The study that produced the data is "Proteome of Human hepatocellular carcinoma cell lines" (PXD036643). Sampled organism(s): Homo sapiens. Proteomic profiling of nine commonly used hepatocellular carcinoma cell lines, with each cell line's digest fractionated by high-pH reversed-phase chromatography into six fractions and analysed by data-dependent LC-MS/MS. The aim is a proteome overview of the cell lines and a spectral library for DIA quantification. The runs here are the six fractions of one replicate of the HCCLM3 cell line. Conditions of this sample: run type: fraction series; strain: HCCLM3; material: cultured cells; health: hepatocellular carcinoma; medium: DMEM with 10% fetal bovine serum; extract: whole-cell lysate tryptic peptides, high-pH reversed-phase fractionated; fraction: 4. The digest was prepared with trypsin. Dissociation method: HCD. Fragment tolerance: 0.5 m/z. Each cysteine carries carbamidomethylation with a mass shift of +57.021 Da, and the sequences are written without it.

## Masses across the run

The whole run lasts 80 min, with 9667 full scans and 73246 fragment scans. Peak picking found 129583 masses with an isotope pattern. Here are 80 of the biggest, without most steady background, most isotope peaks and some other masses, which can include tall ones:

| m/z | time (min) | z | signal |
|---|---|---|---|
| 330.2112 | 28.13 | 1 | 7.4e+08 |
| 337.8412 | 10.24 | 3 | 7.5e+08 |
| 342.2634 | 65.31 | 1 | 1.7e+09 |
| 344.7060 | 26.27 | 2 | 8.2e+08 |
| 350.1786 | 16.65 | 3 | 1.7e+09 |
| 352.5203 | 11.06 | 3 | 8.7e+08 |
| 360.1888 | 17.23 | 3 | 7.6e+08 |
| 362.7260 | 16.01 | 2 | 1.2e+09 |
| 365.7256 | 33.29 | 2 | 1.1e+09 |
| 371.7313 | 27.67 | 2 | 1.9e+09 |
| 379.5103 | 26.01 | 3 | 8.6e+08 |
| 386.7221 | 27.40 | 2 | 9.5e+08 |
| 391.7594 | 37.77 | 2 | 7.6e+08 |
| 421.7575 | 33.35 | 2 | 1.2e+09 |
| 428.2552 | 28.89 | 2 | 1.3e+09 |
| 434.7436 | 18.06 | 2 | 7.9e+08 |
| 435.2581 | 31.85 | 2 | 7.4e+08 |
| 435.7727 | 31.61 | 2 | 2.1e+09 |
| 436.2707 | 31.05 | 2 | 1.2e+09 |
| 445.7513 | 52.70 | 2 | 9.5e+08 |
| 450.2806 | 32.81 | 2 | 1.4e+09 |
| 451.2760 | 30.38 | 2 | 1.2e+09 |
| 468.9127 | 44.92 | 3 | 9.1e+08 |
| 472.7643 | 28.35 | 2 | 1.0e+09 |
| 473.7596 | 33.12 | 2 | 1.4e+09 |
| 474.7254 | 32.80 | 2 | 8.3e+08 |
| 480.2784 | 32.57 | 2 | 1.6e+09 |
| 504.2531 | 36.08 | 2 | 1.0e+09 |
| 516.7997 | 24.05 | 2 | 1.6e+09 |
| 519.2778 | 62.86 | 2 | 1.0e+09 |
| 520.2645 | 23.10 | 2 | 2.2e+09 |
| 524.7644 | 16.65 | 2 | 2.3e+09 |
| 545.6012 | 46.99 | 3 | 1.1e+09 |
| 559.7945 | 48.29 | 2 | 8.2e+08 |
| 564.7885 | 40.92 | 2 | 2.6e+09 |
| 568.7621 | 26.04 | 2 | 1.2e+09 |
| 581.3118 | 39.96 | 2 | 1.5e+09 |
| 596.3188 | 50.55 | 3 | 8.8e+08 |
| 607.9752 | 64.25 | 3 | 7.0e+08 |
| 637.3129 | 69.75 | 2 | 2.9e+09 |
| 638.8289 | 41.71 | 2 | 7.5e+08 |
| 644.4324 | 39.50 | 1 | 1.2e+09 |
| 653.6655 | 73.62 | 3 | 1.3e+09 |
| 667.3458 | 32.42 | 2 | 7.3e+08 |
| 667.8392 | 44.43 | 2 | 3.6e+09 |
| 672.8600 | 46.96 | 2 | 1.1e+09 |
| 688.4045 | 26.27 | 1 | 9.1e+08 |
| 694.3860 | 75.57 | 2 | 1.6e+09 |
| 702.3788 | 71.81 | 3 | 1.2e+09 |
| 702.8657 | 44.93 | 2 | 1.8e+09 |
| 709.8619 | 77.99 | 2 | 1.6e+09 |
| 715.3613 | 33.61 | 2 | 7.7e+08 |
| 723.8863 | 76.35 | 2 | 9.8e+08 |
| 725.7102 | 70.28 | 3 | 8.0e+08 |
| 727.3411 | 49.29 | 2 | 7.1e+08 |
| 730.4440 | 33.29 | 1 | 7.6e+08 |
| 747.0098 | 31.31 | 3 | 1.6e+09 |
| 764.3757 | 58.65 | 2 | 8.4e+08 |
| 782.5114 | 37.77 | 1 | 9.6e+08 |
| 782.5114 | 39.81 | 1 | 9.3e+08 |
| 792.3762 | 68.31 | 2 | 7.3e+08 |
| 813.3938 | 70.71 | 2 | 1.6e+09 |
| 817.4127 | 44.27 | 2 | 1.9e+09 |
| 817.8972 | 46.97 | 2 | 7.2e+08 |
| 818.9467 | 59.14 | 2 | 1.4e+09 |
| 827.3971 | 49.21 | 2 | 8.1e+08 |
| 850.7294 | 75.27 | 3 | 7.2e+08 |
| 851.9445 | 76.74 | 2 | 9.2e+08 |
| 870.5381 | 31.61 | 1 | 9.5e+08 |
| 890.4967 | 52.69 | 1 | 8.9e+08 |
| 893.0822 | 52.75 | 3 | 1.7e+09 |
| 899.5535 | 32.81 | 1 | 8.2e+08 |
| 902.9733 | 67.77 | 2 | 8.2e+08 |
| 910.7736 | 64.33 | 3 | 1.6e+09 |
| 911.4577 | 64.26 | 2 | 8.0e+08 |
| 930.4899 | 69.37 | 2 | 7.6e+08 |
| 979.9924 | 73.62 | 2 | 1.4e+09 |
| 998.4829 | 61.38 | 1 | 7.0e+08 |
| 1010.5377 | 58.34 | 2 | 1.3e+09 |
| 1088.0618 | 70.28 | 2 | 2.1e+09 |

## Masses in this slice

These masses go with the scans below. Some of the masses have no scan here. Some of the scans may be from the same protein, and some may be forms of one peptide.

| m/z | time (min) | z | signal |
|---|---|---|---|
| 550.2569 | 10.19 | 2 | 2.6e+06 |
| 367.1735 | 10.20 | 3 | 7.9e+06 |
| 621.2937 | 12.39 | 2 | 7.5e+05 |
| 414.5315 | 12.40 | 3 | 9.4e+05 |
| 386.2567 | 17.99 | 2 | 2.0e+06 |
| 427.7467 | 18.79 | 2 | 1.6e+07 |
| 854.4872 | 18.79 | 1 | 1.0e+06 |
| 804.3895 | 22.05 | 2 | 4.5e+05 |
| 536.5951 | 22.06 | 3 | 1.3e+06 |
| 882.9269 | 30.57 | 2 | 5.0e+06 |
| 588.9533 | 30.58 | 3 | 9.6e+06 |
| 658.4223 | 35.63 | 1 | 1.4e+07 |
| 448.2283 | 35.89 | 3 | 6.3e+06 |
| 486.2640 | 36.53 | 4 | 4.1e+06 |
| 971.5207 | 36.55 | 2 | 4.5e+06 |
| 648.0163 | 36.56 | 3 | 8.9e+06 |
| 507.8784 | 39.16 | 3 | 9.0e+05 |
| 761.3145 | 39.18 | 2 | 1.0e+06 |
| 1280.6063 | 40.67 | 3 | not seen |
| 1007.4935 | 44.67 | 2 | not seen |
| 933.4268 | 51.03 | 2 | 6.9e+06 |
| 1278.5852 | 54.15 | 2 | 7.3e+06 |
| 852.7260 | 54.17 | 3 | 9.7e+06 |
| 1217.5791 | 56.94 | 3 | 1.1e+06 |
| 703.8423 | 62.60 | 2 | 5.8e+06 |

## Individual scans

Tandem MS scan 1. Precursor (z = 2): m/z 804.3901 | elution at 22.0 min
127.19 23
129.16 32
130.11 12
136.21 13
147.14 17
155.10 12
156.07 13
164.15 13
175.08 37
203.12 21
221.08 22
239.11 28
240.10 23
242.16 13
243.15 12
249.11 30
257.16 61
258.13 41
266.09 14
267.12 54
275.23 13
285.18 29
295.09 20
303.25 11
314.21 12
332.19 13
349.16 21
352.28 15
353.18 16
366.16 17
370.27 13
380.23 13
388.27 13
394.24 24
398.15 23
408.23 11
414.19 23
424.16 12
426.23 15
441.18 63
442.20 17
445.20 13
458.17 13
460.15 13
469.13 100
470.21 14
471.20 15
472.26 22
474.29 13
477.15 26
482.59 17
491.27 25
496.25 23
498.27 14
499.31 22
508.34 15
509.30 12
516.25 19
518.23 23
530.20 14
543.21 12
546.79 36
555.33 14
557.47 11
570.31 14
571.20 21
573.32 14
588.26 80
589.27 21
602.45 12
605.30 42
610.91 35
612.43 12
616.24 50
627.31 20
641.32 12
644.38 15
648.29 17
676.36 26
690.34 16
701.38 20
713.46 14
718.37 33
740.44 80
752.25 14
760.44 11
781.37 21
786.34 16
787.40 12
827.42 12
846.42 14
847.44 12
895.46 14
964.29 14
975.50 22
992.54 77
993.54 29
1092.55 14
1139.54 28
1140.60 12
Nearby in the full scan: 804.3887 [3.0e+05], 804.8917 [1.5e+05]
Ion assignments: 147.14 y1; 275.23 y2; 388.27 y3; 516.25 y4; 644.38 y5; 781.37 y6; 895.46 y7; 992.54 y8; 1139.54 y9; 203.12 b2; 332.19 b3; 469.13 b4; 616.24 b5; 827.42 b7; 964.29 b8; 1092.55 b9; 546.79 b9++; 610.91 b10++; 129.16 y1-H2O; 257.16 y2-H2O; 370.27 y3-H2O; 498.27 y4-H2O; 175.08 a2; 441.18 a4; 588.26 a5; 470.21 b4 isotope; 993.54 y8 isotope; 1140.60 y9 isotope
Suggested sequence: AMEHFPNHQQLQK (0.99)
Protein: Protein zyg-11 homolog B (ZYG11B, Q9C0D3)

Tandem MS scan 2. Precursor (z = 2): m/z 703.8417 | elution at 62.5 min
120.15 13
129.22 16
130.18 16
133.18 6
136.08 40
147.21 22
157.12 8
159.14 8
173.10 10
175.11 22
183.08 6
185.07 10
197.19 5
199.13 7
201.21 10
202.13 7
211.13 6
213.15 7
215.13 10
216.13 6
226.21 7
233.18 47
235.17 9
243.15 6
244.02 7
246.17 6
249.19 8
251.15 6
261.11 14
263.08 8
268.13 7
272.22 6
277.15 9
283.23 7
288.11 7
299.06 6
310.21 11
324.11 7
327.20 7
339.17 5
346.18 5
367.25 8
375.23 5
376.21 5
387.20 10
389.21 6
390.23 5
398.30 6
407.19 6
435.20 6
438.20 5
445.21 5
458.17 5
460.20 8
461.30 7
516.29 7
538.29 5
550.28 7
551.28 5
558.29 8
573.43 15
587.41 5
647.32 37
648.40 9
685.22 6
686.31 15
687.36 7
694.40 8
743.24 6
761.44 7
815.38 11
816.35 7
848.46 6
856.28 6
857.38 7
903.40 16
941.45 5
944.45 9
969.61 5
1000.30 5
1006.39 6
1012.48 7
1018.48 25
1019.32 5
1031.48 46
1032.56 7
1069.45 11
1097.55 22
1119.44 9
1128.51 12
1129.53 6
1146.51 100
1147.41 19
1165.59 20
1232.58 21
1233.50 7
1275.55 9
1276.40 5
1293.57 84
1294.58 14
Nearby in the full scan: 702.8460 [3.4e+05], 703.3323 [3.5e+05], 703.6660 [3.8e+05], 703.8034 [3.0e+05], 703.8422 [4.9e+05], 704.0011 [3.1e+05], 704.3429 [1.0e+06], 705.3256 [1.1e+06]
Ion assignments: 147.21 y1; 310.21 y2; 367.25 y3; 438.20 y4; 551.28 y5; 815.38 y7; 944.45 y8; 1031.48 y9; 516.29 y9++; 1146.51 y10; 1293.57 y11; 647.32 y11++; 261.11 b2; 376.21 b3; 743.24 b6; 856.28 b7; 1097.55 b10; 1128.51 y10-H2O; 1275.55 y11-H2O; 243.15 b2-H2O; 445.21 b4-H2O; 233.18 a2; 435.20 a4; 941.45 a8; 1012.48 a9; 1232.58 a11; 120.15 imm F; 136.08 imm Y; 816.35 y7 isotope; 1032.56 y9 isotope; 1147.41 y10 isotope; 1276.40 y11-H2O isotope; 1294.58 y11 isotope
Suggested sequence: IFDSEEILAGYK with a sodium ion in place of a proton (+21.982 Da); the site is not settled (0.90)
Protein: Asparagine--tRNA ligase, cytoplasmic (NARS1, O43776)

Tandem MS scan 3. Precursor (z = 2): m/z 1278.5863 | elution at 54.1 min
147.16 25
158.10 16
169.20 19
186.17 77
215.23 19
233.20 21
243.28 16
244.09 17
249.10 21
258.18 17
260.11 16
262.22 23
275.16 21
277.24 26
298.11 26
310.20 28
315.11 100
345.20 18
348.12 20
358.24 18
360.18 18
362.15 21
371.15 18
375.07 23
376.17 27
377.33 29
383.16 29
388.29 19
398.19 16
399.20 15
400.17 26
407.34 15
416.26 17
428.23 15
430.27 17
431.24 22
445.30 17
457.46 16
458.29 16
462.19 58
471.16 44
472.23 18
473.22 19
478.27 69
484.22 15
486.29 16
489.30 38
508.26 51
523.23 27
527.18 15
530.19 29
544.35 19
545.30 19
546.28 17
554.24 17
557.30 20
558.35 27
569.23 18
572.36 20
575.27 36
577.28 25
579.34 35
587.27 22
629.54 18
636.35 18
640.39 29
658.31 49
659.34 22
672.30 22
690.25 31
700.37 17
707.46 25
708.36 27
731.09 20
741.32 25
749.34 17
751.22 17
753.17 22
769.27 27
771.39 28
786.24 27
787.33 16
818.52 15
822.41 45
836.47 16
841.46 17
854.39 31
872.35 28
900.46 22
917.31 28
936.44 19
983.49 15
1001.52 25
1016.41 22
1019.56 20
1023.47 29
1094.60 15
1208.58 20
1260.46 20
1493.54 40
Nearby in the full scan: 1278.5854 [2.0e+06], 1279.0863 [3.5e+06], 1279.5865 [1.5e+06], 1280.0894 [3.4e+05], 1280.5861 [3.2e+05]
Ion assignments: 147.16 y1; 377.33 y3; 478.27 y4; 577.28 y5; 708.36 y6; 822.41 y7; 936.44 y8; 1023.47 y9; 1094.60 y10; 1208.58 y11; 1493.54 y14; 186.17 b2; 315.11 b3; 462.19 b4; 575.27 b5; 836.47 b7; 258.18 y2-H2O; 360.18 y3-NH3; 298.11 b3-NH3; 557.30 b5-H2O; 558.35 b5-NH3; 658.31 b6-H2O; 158.10 a2
Suggested sequence: NAEFLTCNIPTSNASNNMVTTEK (0.99)
Protein: Double-stranded RNA-specific adenosine deaminase (ADAR, P55265)

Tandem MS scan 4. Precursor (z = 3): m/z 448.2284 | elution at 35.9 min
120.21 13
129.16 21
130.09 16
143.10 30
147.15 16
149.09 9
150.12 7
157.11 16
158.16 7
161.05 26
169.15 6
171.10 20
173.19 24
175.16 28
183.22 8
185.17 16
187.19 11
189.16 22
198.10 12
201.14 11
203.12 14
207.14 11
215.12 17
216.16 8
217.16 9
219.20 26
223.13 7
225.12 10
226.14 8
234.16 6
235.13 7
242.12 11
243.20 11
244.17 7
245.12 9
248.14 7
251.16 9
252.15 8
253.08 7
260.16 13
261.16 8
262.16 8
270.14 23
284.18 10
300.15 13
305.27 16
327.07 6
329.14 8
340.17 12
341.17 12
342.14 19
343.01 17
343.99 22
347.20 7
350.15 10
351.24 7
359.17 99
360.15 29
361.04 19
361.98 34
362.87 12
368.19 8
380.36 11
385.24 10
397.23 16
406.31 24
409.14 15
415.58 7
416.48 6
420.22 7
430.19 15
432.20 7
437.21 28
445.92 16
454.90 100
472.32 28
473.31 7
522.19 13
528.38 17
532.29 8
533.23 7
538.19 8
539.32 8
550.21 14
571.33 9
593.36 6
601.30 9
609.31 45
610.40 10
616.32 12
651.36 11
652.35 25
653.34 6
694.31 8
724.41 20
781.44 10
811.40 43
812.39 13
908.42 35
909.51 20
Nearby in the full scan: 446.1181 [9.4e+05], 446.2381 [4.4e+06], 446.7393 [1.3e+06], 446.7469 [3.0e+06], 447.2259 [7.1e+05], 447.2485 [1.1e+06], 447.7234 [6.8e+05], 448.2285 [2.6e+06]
Ion assignments: 175.16 y1; 262.16 y2; 359.17 y3; 472.32 y4; 609.31 y5; 724.41 y6; 811.40 y7; 406.31 y7++; 908.42 y8; 454.90 y8++; 528.38 y9++; 189.16 b2; 532.29 b5; 157.11 y1-H2O; 245.12 y2-NH3; 342.14 y3-NH3; 171.10 b2-H2O; 270.14 b3-H2O; 601.30 b6-H2O; 260.16 a3; 120.21 imm F; 360.15 y3 isotope; 473.31 y4 isotope; 610.40 y5 isotope; 812.39 y7 isotope; 909.51 y8 isotope
Suggested sequence: STVFPSDHIPSR (0.99)
Protein: Proteasome adapter and scaffold protein ECM29 (ECPAS, Q5VYK3)

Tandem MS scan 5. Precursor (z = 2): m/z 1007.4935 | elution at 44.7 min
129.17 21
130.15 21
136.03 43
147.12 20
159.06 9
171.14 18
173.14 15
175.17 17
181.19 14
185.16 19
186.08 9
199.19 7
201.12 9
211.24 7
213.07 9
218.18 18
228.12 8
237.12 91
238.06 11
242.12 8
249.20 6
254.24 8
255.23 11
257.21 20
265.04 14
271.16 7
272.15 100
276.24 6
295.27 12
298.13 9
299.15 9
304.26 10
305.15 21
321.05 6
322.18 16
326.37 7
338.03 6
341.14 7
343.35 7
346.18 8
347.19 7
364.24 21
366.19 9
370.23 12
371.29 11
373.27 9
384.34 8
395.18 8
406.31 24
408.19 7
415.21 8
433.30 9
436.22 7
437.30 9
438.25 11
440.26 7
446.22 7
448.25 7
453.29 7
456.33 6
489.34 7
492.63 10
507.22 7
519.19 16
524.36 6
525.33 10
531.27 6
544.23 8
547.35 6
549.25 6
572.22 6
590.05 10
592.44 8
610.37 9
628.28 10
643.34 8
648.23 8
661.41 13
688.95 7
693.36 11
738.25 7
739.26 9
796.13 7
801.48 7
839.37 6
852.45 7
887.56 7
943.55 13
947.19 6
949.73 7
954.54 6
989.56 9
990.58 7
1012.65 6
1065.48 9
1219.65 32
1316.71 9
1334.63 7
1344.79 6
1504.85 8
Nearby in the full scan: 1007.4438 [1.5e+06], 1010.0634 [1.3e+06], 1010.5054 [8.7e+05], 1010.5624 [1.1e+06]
Ion assignments: 147.12 y1; 218.18 y2; 305.15 y3; 406.31 y4; 592.44 y6; 739.26 y7; 852.45 y8; 1219.65 y11; 610.37 y11++; 1334.63 y12; 1504.85 y14; 265.04 b2; 322.18 b3; 1065.48 b10; 129.17 y1-H2O; 201.12 y2-NH3; 1316.71 y12-H2O; 304.26 b3-H2O; 549.25 b6-H2O; 237.12 a2; 395.18 a4; 136.03 imm Y
Suggested sequence: TYGTSGLDNRPLFGETSAK (0.99)
Protein: Transmembrane protein 243 (TMEM243, Q9BU79)

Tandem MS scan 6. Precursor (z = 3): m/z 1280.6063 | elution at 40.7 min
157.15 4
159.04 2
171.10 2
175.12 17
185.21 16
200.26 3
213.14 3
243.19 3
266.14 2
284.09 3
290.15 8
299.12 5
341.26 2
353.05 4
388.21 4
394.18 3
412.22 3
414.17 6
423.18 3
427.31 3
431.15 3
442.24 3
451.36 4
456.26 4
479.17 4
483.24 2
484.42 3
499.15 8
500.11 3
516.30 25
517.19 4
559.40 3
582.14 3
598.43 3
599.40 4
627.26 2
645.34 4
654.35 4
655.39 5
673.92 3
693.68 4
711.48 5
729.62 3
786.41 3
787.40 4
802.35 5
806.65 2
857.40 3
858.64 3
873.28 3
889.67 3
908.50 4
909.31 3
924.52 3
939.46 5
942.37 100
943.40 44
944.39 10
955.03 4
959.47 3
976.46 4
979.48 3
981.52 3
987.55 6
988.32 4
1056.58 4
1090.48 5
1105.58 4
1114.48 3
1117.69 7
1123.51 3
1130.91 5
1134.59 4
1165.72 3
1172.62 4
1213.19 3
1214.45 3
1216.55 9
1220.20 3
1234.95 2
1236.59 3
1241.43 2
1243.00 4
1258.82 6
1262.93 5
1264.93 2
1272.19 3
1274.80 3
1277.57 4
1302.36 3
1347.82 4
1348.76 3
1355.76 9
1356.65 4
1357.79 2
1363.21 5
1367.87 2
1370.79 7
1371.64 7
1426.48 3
Ion assignments: 175.12 y1; 290.15 y2; 516.30 y4; 645.34 y5; 942.37 y8; 1355.76 y12; 1370.79 y26++; 185.21 b2; 1236.59 b11; 924.52 y8-H2O; 654.35 b7-NH3; 1216.55 b35-H2O+++; 159.04 imm W; 517.19 y4 isotope; 943.40 y8 isotope; 1356.65 y12 isotope
Suggested sequence: IAVSTQAWNQHSGVVRPDGHSQGAPNSDPSLEPEDR at M+1 (0.90)
Protein: Double-stranded RNA-specific adenosine deaminase (ADAR, P55265)

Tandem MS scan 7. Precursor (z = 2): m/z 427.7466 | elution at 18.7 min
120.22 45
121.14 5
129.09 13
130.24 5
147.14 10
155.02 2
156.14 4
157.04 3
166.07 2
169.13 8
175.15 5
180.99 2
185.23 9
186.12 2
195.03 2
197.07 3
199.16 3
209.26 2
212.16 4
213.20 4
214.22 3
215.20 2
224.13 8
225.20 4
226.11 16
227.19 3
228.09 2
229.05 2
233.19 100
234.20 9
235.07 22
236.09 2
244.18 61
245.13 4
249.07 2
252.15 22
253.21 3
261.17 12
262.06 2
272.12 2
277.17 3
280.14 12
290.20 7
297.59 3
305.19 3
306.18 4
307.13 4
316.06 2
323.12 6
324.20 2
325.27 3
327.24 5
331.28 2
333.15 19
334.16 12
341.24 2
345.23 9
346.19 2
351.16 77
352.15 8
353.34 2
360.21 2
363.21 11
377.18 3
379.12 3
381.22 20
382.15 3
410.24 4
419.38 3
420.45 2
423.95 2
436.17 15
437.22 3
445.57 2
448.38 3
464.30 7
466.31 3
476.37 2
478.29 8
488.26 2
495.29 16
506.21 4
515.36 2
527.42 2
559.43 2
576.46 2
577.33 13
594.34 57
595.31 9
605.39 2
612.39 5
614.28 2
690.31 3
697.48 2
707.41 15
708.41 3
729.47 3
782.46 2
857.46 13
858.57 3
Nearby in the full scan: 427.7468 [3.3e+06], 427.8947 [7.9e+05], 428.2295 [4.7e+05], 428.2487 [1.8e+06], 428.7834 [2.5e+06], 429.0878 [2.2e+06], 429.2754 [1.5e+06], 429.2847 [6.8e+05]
Ion assignments: 147.14 y1; 244.18 y2; 381.22 y3; 495.29 y4; 594.34 y5; 707.41 y6; 261.17 b2; 708.41 b6; 129.09 y1-H2O; 226.11 y2-H2O; 363.21 y3-H2O; 478.29 y4-NH3; 577.33 y5-NH3; 233.19 a2; 382.15 y3 isotope; 595.31 y5 isotope
Suggested sequence: FIVNHPK (0.99)
Protein: Double-stranded RNA-specific adenosine deaminase (ADAR, P55265)

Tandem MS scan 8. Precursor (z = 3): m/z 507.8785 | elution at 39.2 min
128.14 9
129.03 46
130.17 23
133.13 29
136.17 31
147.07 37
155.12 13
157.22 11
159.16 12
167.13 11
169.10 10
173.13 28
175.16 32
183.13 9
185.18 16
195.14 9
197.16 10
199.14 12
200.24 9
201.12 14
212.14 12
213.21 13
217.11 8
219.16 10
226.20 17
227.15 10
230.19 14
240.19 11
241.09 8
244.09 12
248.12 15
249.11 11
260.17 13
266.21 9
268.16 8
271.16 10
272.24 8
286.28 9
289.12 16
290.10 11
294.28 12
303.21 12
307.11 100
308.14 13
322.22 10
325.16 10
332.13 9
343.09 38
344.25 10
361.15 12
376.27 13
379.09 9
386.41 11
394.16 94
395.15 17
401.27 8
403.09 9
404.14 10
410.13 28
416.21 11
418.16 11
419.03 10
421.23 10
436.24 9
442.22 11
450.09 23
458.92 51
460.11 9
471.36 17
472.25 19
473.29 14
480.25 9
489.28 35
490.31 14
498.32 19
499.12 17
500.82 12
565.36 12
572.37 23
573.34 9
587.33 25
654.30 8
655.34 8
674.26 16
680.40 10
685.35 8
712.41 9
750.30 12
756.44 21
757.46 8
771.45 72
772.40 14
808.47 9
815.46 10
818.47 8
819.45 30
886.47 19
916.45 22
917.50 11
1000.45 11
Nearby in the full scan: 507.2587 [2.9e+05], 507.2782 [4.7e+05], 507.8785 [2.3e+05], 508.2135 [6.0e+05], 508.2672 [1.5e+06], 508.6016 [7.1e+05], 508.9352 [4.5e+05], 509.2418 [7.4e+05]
Ion assignments: 175.16 y1; 303.21 y2; 587.33 y4; 750.30 y5; 1000.45 y7; 500.82 y7++; 674.26 b10++; 248.12 a2; 136.17 imm Y
Suggested sequence: DCM[Oxidation]VSYYHFQR (0.90)
Protein: Sulfotransferase 1C2 (SULT1C2, O00338)

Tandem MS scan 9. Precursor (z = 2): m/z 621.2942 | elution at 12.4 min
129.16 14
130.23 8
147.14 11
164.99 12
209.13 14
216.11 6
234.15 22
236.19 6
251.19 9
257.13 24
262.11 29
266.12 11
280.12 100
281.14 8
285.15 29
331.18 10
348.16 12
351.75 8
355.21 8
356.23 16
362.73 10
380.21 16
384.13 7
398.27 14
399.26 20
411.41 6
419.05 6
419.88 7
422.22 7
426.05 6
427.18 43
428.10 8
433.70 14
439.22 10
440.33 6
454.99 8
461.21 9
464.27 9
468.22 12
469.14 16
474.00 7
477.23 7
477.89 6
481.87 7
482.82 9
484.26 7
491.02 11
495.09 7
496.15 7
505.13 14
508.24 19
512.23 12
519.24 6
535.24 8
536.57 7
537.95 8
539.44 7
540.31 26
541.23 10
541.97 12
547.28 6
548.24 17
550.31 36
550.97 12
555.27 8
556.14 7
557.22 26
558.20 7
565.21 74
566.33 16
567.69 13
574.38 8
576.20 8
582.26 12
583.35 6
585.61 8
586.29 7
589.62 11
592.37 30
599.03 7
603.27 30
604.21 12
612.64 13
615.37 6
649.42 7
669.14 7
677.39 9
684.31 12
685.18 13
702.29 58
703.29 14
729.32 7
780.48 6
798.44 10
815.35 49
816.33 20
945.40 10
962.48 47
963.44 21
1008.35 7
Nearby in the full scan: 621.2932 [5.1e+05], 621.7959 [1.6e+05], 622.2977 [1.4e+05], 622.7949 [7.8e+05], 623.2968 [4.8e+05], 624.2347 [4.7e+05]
Ion assignments: 147.14 y1; 234.15 y2; 348.16 y3; 508.24 y4; 565.21 y5; 702.29 y6; 351.75 y6++; 815.35 y7; 962.48 y8; 481.87 y8++; 550.31 y9++; 280.12 b3; 427.18 b4; 540.31 b5; 677.39 b6; 1008.35 b9; 129.16 y1-H2O; 216.11 y2-H2O; 331.18 y3-NH3; 547.28 y5-H2O; 684.31 y6-H2O; 945.40 y8-NH3; 262.11 b3-H2O; 399.26 a4; 548.24 y5-NH3 or b10++; 428.10 b4 isotope; 541.23 b5 isotope; 566.33 y5 isotope; 703.29 y6 isotope; 816.33 y7 isotope; 963.44 y8 isotope
Suggested sequence: AAHFLHGCNSK (0.99)
Protein: Cell division cycle protein 23 homolog (CDC23, Q9UJX2)

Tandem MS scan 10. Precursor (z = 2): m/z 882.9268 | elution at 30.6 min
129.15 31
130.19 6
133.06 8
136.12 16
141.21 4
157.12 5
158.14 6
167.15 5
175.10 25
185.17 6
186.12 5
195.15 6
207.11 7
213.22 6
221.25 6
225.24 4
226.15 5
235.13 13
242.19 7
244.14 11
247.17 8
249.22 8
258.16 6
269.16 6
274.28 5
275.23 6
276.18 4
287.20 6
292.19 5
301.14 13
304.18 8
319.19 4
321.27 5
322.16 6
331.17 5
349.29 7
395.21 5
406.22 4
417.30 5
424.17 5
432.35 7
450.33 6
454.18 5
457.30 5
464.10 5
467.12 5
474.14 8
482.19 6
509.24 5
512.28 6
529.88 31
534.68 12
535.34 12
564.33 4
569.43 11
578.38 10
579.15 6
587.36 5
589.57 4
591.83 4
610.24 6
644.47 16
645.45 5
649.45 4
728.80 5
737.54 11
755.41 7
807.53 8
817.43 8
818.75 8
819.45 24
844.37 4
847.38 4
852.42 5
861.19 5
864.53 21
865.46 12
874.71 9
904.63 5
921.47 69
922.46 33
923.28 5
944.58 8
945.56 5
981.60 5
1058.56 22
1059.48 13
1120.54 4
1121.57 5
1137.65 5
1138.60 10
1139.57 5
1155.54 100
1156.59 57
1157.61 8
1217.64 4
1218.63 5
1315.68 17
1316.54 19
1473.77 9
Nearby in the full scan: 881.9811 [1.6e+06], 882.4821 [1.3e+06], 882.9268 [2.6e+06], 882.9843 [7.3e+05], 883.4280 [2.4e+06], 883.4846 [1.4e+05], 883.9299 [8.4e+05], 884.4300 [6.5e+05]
Ion assignments: 175.10 y1; 304.18 y2; 417.30 y3; 587.36 y5; 644.47 y6; 807.53 y7; 864.53 y8; 921.47 y9; 1058.56 y10; 529.88 y10++; 1155.54 y11; 578.38 y11++; 1315.68 y12; 1473.77 y14; 737.54 y14++; 292.19 b2; 349.29 b3; 450.33 b4; 610.24 b5; 844.37 b7; 1121.57 b10; 157.12 y1-H2O; 158.14 y1-NH3; 287.20 y2-NH3; 457.30 y4-NH3; 847.38 y8-NH3; 1137.65 y11-H2O; 1138.60 y11-NH3; 274.28 b2-H2O; 275.23 b2-NH3; 331.17 b3-H2O; 432.35 b4-H2O; 321.27 a3; 569.43 y5-H2O or y11-H2O++; 874.71 p-NH3++; 136.12 imm Y; 645.45 y6 isotope; 865.46 y8 isotope; 922.46 y9 isotope; 1059.48 y10 isotope; 1139.57 y11-NH3 isotope; 1156.59 y11 isotope
Suggested sequence: KYGTCPHGGYGLGLER (0.99)
Protein: Asparagine--tRNA ligase, cytoplasmic (NARS1, O43776)

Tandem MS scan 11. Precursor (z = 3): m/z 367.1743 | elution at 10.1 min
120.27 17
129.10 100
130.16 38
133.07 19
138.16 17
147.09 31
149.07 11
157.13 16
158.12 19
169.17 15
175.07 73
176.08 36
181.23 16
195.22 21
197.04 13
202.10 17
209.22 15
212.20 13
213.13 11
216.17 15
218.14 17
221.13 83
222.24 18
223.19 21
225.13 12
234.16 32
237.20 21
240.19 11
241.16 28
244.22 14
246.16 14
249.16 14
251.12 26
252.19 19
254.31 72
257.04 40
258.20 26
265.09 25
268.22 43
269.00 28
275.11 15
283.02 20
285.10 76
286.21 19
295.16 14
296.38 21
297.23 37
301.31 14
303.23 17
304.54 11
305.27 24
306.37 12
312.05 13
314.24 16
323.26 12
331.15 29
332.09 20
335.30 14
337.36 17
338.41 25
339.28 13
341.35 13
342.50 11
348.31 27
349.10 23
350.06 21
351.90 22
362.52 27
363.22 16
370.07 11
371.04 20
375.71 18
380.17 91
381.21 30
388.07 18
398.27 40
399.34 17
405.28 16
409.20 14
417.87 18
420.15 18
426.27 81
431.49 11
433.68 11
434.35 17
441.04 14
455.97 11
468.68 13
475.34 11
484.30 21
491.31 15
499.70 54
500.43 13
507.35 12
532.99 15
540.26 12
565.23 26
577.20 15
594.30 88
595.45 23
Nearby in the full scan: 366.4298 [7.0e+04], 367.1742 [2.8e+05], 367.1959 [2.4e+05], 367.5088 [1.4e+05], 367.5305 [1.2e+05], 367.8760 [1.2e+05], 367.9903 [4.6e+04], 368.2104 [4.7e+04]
Compared with scan 9, the neutral mass is about 142.07 Da lighter. Recurring here: scan 9's y1, y2, y5 and y6++. Moved by the same mass: scan 9's b4 to 285.10 (b2 here), b5 to 398.27 (b3 here).
Ion assignments: 147.09 y1; 234.16 y2; 565.23 y5; 351.90 y6++; 285.10 b2; 398.27 b3; 268.22 b4++; 433.68 b7++; 129.10 y1-H2O; 380.17 b3-H2O; 257.04 a2; 381.21 b3-H2O isotope
Suggested sequence: HFLHGCNSK (0.99)
Protein: Cell division cycle protein 23 homolog (CDC23, Q9UJX2)

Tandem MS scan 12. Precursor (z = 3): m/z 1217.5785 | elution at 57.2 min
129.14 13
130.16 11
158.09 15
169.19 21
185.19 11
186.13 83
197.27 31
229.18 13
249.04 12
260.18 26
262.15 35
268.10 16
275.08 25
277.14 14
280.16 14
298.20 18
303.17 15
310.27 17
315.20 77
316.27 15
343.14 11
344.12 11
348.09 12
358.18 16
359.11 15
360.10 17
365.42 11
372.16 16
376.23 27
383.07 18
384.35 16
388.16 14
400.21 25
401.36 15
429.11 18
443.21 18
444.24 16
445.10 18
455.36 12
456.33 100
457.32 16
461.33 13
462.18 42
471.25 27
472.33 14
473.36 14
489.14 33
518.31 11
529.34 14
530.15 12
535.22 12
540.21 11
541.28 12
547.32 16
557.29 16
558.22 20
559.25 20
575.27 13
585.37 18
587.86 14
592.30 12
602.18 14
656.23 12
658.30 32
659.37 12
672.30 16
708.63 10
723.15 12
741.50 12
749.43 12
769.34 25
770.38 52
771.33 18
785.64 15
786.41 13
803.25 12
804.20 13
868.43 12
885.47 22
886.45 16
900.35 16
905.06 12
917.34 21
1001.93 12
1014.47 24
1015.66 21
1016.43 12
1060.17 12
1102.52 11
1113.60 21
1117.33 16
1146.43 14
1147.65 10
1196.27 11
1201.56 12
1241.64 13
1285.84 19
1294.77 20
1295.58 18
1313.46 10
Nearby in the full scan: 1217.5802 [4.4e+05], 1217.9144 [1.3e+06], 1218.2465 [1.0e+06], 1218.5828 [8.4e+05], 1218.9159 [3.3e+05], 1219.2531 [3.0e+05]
Against scan 3, this peptide measures about 1094.56 Da heavier. Shared peaks include that scan's b2, b3, b4 and b5. Shifted by that mass: scan 3's y1 to 1241.64 (y11 here).
Ion assignments: 260.18 y2; 456.33 y4; 585.37 y5; 770.38 y7; 885.47 y8; 1014.47 y9; 1113.60 y10; 1241.64 y11; 1294.77 y24++; 186.13 b2; 315.20 b3; 462.18 b4; 575.27 b5; 129.14 y1-H2O; 558.22 b5-NH3; 658.30 b6-H2O; 158.09 a2; 547.32 a5; 557.29 b5-H2O or y10++; 457.32 y4 isotope; 659.37 b6-H2O isotope; 771.33 y7 isotope; 886.45 y8 isotope
Suggested sequence: NAEFLTCNIPTSNASNNMVTTEKVEN[Deamidated]GQEPVIK (0.85)
Protein: Double-stranded RNA-specific adenosine deaminase (ADAR, P55265)

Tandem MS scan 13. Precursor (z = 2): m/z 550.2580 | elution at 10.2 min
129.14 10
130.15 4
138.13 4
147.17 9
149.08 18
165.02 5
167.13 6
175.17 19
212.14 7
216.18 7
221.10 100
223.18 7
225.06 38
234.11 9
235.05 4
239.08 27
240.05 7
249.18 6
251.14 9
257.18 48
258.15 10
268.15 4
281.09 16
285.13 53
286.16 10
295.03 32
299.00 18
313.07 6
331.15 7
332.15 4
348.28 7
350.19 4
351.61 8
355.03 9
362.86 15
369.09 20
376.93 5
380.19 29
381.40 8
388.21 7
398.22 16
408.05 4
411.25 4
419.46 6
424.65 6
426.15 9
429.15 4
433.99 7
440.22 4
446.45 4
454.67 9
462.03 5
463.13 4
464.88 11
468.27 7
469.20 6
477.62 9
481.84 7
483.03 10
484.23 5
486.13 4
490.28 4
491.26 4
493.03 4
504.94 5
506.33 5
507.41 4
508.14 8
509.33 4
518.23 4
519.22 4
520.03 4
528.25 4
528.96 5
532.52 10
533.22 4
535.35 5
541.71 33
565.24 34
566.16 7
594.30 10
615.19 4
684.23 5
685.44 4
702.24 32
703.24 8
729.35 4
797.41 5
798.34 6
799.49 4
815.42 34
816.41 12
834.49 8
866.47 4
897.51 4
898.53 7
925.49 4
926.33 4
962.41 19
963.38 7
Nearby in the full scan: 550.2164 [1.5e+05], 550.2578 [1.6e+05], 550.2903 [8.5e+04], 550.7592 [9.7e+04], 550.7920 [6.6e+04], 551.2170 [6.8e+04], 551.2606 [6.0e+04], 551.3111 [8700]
The same neutral mass as scan 11, at another charge and at about the same time. Shared peaks include that scan's b2, b3, y1, y2, y5 and y6++.
Ion assignments: 147.17 y1; 234.11 y2; 348.28 y3; 508.14 y4; 565.24 y5; 702.24 y6; 351.61 y6++; 815.42 y7; 962.41 y8; 285.13 b2; 398.22 b3; 535.35 b4; 866.47 b7; 129.14 y1-H2O; 331.15 y3-NH3; 490.28 y4-H2O; 797.41 y7-H2O; 798.34 y7-NH3; 380.19 b3-H2O; 257.18 a2; 541.71 p-H2O++; 566.16 y5 isotope; 703.24 y6 isotope; 799.49 y7-NH3 isotope; 816.41 y7 isotope; 963.38 y8 isotope
Suggested sequence: HFLHGCNSK (0.99)
Protein: Cell division cycle protein 23 homolog (CDC23, Q9UJX2)

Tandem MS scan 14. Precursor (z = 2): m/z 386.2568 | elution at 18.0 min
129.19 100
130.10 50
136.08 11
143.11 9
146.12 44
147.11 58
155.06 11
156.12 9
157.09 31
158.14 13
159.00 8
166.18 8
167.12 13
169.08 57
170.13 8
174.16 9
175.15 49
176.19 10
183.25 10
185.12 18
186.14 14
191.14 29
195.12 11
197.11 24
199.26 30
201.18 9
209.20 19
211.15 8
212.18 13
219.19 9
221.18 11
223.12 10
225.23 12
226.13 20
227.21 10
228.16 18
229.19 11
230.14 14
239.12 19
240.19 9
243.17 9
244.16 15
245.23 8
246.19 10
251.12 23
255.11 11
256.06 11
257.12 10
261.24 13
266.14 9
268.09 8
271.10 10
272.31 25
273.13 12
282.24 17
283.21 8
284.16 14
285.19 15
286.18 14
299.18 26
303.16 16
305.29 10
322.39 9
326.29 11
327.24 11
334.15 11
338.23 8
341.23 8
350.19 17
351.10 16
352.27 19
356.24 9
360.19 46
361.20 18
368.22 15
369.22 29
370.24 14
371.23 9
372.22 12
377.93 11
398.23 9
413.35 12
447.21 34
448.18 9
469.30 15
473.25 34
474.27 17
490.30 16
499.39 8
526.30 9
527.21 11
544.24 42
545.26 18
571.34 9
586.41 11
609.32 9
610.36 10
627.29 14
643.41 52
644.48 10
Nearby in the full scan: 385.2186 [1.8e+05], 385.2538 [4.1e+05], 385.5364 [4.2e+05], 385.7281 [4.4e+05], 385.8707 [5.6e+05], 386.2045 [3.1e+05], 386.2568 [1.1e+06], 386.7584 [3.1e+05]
Ion assignments: 147.11 y1; 246.19 y2; 303.16 y3; 360.19 y4; 473.25 y5; 586.41 y6; 643.41 y7; 186.14 b2; 299.18 b3; 469.30 b5; 526.30 b6; 228.16 y2-H2O; 285.19 y3-H2O; 169.08 b2-NH3; 644.48 y7 isotope
Suggested sequence: KGIIGGVK (0.98)
Protein: Phosphorylase b kinase regulatory subunit beta (PHKB, Q93100)

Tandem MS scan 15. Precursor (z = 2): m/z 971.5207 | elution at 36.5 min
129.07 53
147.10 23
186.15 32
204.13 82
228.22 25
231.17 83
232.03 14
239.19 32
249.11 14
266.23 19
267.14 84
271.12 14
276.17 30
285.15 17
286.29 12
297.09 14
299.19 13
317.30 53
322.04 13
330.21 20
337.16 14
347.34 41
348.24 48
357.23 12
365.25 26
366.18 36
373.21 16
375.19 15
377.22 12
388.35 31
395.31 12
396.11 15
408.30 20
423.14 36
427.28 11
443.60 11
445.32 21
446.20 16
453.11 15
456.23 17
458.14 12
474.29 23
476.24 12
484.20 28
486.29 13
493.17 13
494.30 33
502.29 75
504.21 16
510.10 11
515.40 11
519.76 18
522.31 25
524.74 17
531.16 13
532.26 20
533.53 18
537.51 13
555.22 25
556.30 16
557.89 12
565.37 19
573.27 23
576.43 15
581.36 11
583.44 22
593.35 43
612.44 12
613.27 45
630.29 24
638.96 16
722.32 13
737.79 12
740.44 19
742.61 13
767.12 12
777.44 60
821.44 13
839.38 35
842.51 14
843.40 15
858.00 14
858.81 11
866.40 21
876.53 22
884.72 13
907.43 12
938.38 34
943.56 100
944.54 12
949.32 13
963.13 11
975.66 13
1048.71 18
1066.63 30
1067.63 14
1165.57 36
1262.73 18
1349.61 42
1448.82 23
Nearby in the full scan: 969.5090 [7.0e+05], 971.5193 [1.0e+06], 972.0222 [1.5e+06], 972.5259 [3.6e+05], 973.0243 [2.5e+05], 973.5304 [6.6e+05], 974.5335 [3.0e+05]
Ion assignments: 147.10 y1; 204.13 y2; 317.30 y3; 388.35 y4; 445.32 y5; 502.29 y6; 630.29 y7; 777.44 y8; 876.53 y9; 975.66 y10; 1262.73 y13; 1349.61 y14; 1448.82 y15; 858.00 y17++; 228.22 b2; 365.25 b3; 494.30 b4; 593.35 b5; 866.40 b8; 1066.63 b10; 1165.57 b11; 129.07 y1-H2O; 186.15 y2-H2O; 299.19 y3-H2O; 427.28 y5-H2O; 612.44 y7-H2O; 348.24 b3-NH3; 476.24 b4-H2O; 337.16 a3; 565.37 a5; 1067.63 b10 isotope
Suggested sequence: VKHEVSGETVVFQGGALGK (0.99)
Protein: Proteasome adapter and scaffold protein ECM29 (ECPAS, Q5VYK3)

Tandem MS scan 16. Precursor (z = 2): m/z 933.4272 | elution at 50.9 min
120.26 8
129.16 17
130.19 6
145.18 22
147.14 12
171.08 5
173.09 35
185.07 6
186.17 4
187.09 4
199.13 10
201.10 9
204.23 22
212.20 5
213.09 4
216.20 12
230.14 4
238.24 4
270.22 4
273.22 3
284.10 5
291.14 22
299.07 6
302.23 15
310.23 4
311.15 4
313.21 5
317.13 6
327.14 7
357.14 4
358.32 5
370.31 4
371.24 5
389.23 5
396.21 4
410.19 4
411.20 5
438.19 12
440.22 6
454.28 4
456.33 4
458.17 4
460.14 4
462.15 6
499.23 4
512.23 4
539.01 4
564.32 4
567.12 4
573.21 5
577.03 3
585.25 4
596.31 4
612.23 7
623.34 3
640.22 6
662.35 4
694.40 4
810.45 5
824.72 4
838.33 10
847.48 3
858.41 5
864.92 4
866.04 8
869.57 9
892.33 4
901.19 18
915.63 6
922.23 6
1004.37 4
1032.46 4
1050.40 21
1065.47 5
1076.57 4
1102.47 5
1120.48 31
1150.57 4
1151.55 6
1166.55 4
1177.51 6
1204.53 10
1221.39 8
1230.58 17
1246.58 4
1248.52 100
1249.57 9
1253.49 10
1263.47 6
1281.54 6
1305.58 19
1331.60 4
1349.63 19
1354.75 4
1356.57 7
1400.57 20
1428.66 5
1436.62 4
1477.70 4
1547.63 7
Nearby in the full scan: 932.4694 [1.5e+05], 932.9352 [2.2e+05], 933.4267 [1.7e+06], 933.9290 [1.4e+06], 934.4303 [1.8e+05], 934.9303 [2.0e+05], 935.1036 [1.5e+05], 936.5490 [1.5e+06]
Ion assignments: none made
Suggested sequence: no peptide assigned

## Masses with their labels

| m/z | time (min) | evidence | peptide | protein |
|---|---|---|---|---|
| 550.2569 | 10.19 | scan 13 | HFLHGCNSK | CDC23 |
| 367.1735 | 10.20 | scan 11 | HFLHGCNSK | CDC23 |
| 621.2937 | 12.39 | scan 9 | AAHFLHGCNSK | CDC23 |
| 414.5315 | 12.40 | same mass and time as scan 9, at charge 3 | AAHFLHGCNSK | CDC23 |
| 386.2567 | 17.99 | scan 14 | KGIIGGVK | PHKB |
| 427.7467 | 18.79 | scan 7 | FIVNHPK | ADAR |
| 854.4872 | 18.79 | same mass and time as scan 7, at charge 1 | FIVNHPK | ADAR |
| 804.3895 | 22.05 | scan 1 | AMEHFPNHQQLQK | ZYG11B |
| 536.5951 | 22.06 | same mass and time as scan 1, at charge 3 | AMEHFPNHQQLQK | ZYG11B |
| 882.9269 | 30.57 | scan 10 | KYGTCPHGGYGLGLER | NARS1 |
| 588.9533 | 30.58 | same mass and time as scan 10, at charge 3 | KYGTCPHGGYGLGLER | NARS1 |
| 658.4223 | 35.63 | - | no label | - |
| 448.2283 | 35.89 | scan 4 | STVFPSDHIPSR | ECPAS |
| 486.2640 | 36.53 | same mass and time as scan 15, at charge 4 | VKHEVSGETVVFQGGALGK | ECPAS |
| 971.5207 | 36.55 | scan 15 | VKHEVSGETVVFQGGALGK | ECPAS |
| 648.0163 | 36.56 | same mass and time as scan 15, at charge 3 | VKHEVSGETVVFQGGALGK | ECPAS |
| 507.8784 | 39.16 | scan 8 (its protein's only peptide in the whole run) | DCM[Oxidation]VSYYHFQR | SULT1C2 (rests on one peptide) |
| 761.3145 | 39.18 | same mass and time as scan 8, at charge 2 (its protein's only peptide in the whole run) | DCM[Oxidation]VSYYHFQR | SULT1C2 (rests on one peptide) |
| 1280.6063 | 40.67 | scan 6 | IAVSTQAWNQHSGVVRPDGHSQGAPNSDPSLEPEDR at M+1 | ADAR |
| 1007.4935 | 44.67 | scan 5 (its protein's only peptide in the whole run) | TYGTSGLDNRPLFGETSAK | TMEM243 (rests on one peptide) |
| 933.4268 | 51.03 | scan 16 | no label | - |
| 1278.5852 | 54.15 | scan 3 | NAEFLTCNIPTSNASNNMVTTEK | ADAR |
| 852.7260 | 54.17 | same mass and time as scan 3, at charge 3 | NAEFLTCNIPTSNASNNMVTTEK | ADAR |
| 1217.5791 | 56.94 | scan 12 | NAEFLTCNIPTSNASNNMVTTEKVEN[Deamidated]GQEPVIK | ADAR |
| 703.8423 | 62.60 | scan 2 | IFDSEEILAGYK and a sodium ion in place of a proton (+21.982 Da), position not fixed by the fragments | NARS1 |

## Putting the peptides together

- Scans 2 and 10: 2 peptides of Asparagine--tRNA ligase, cytoplasmic (NARS1, O43776). These scans cover residues 479-490 and 507-522 of its 548 residues.
- Scans 3, 6, 7 and 12: 4 peptides of Double-stranded RNA-specific adenosine deaminase (ADAR, P55265). These scans cover residues 197-232, 386-418 and 1099-1105 of its 1226 residues.
- Scans 4 and 15: 2 peptides of Proteasome adapter and scaffold protein ECM29 (ECPAS, Q5VYK3). These scans cover residues 505-516 and 1038-1056 of its 1845 residues.
- Scans 9, 11 and 13: 2 peptides of Cell division cycle protein 23 homolog (CDC23, Q9UJX2). These scans cover residues 102-112 of its 597 residues.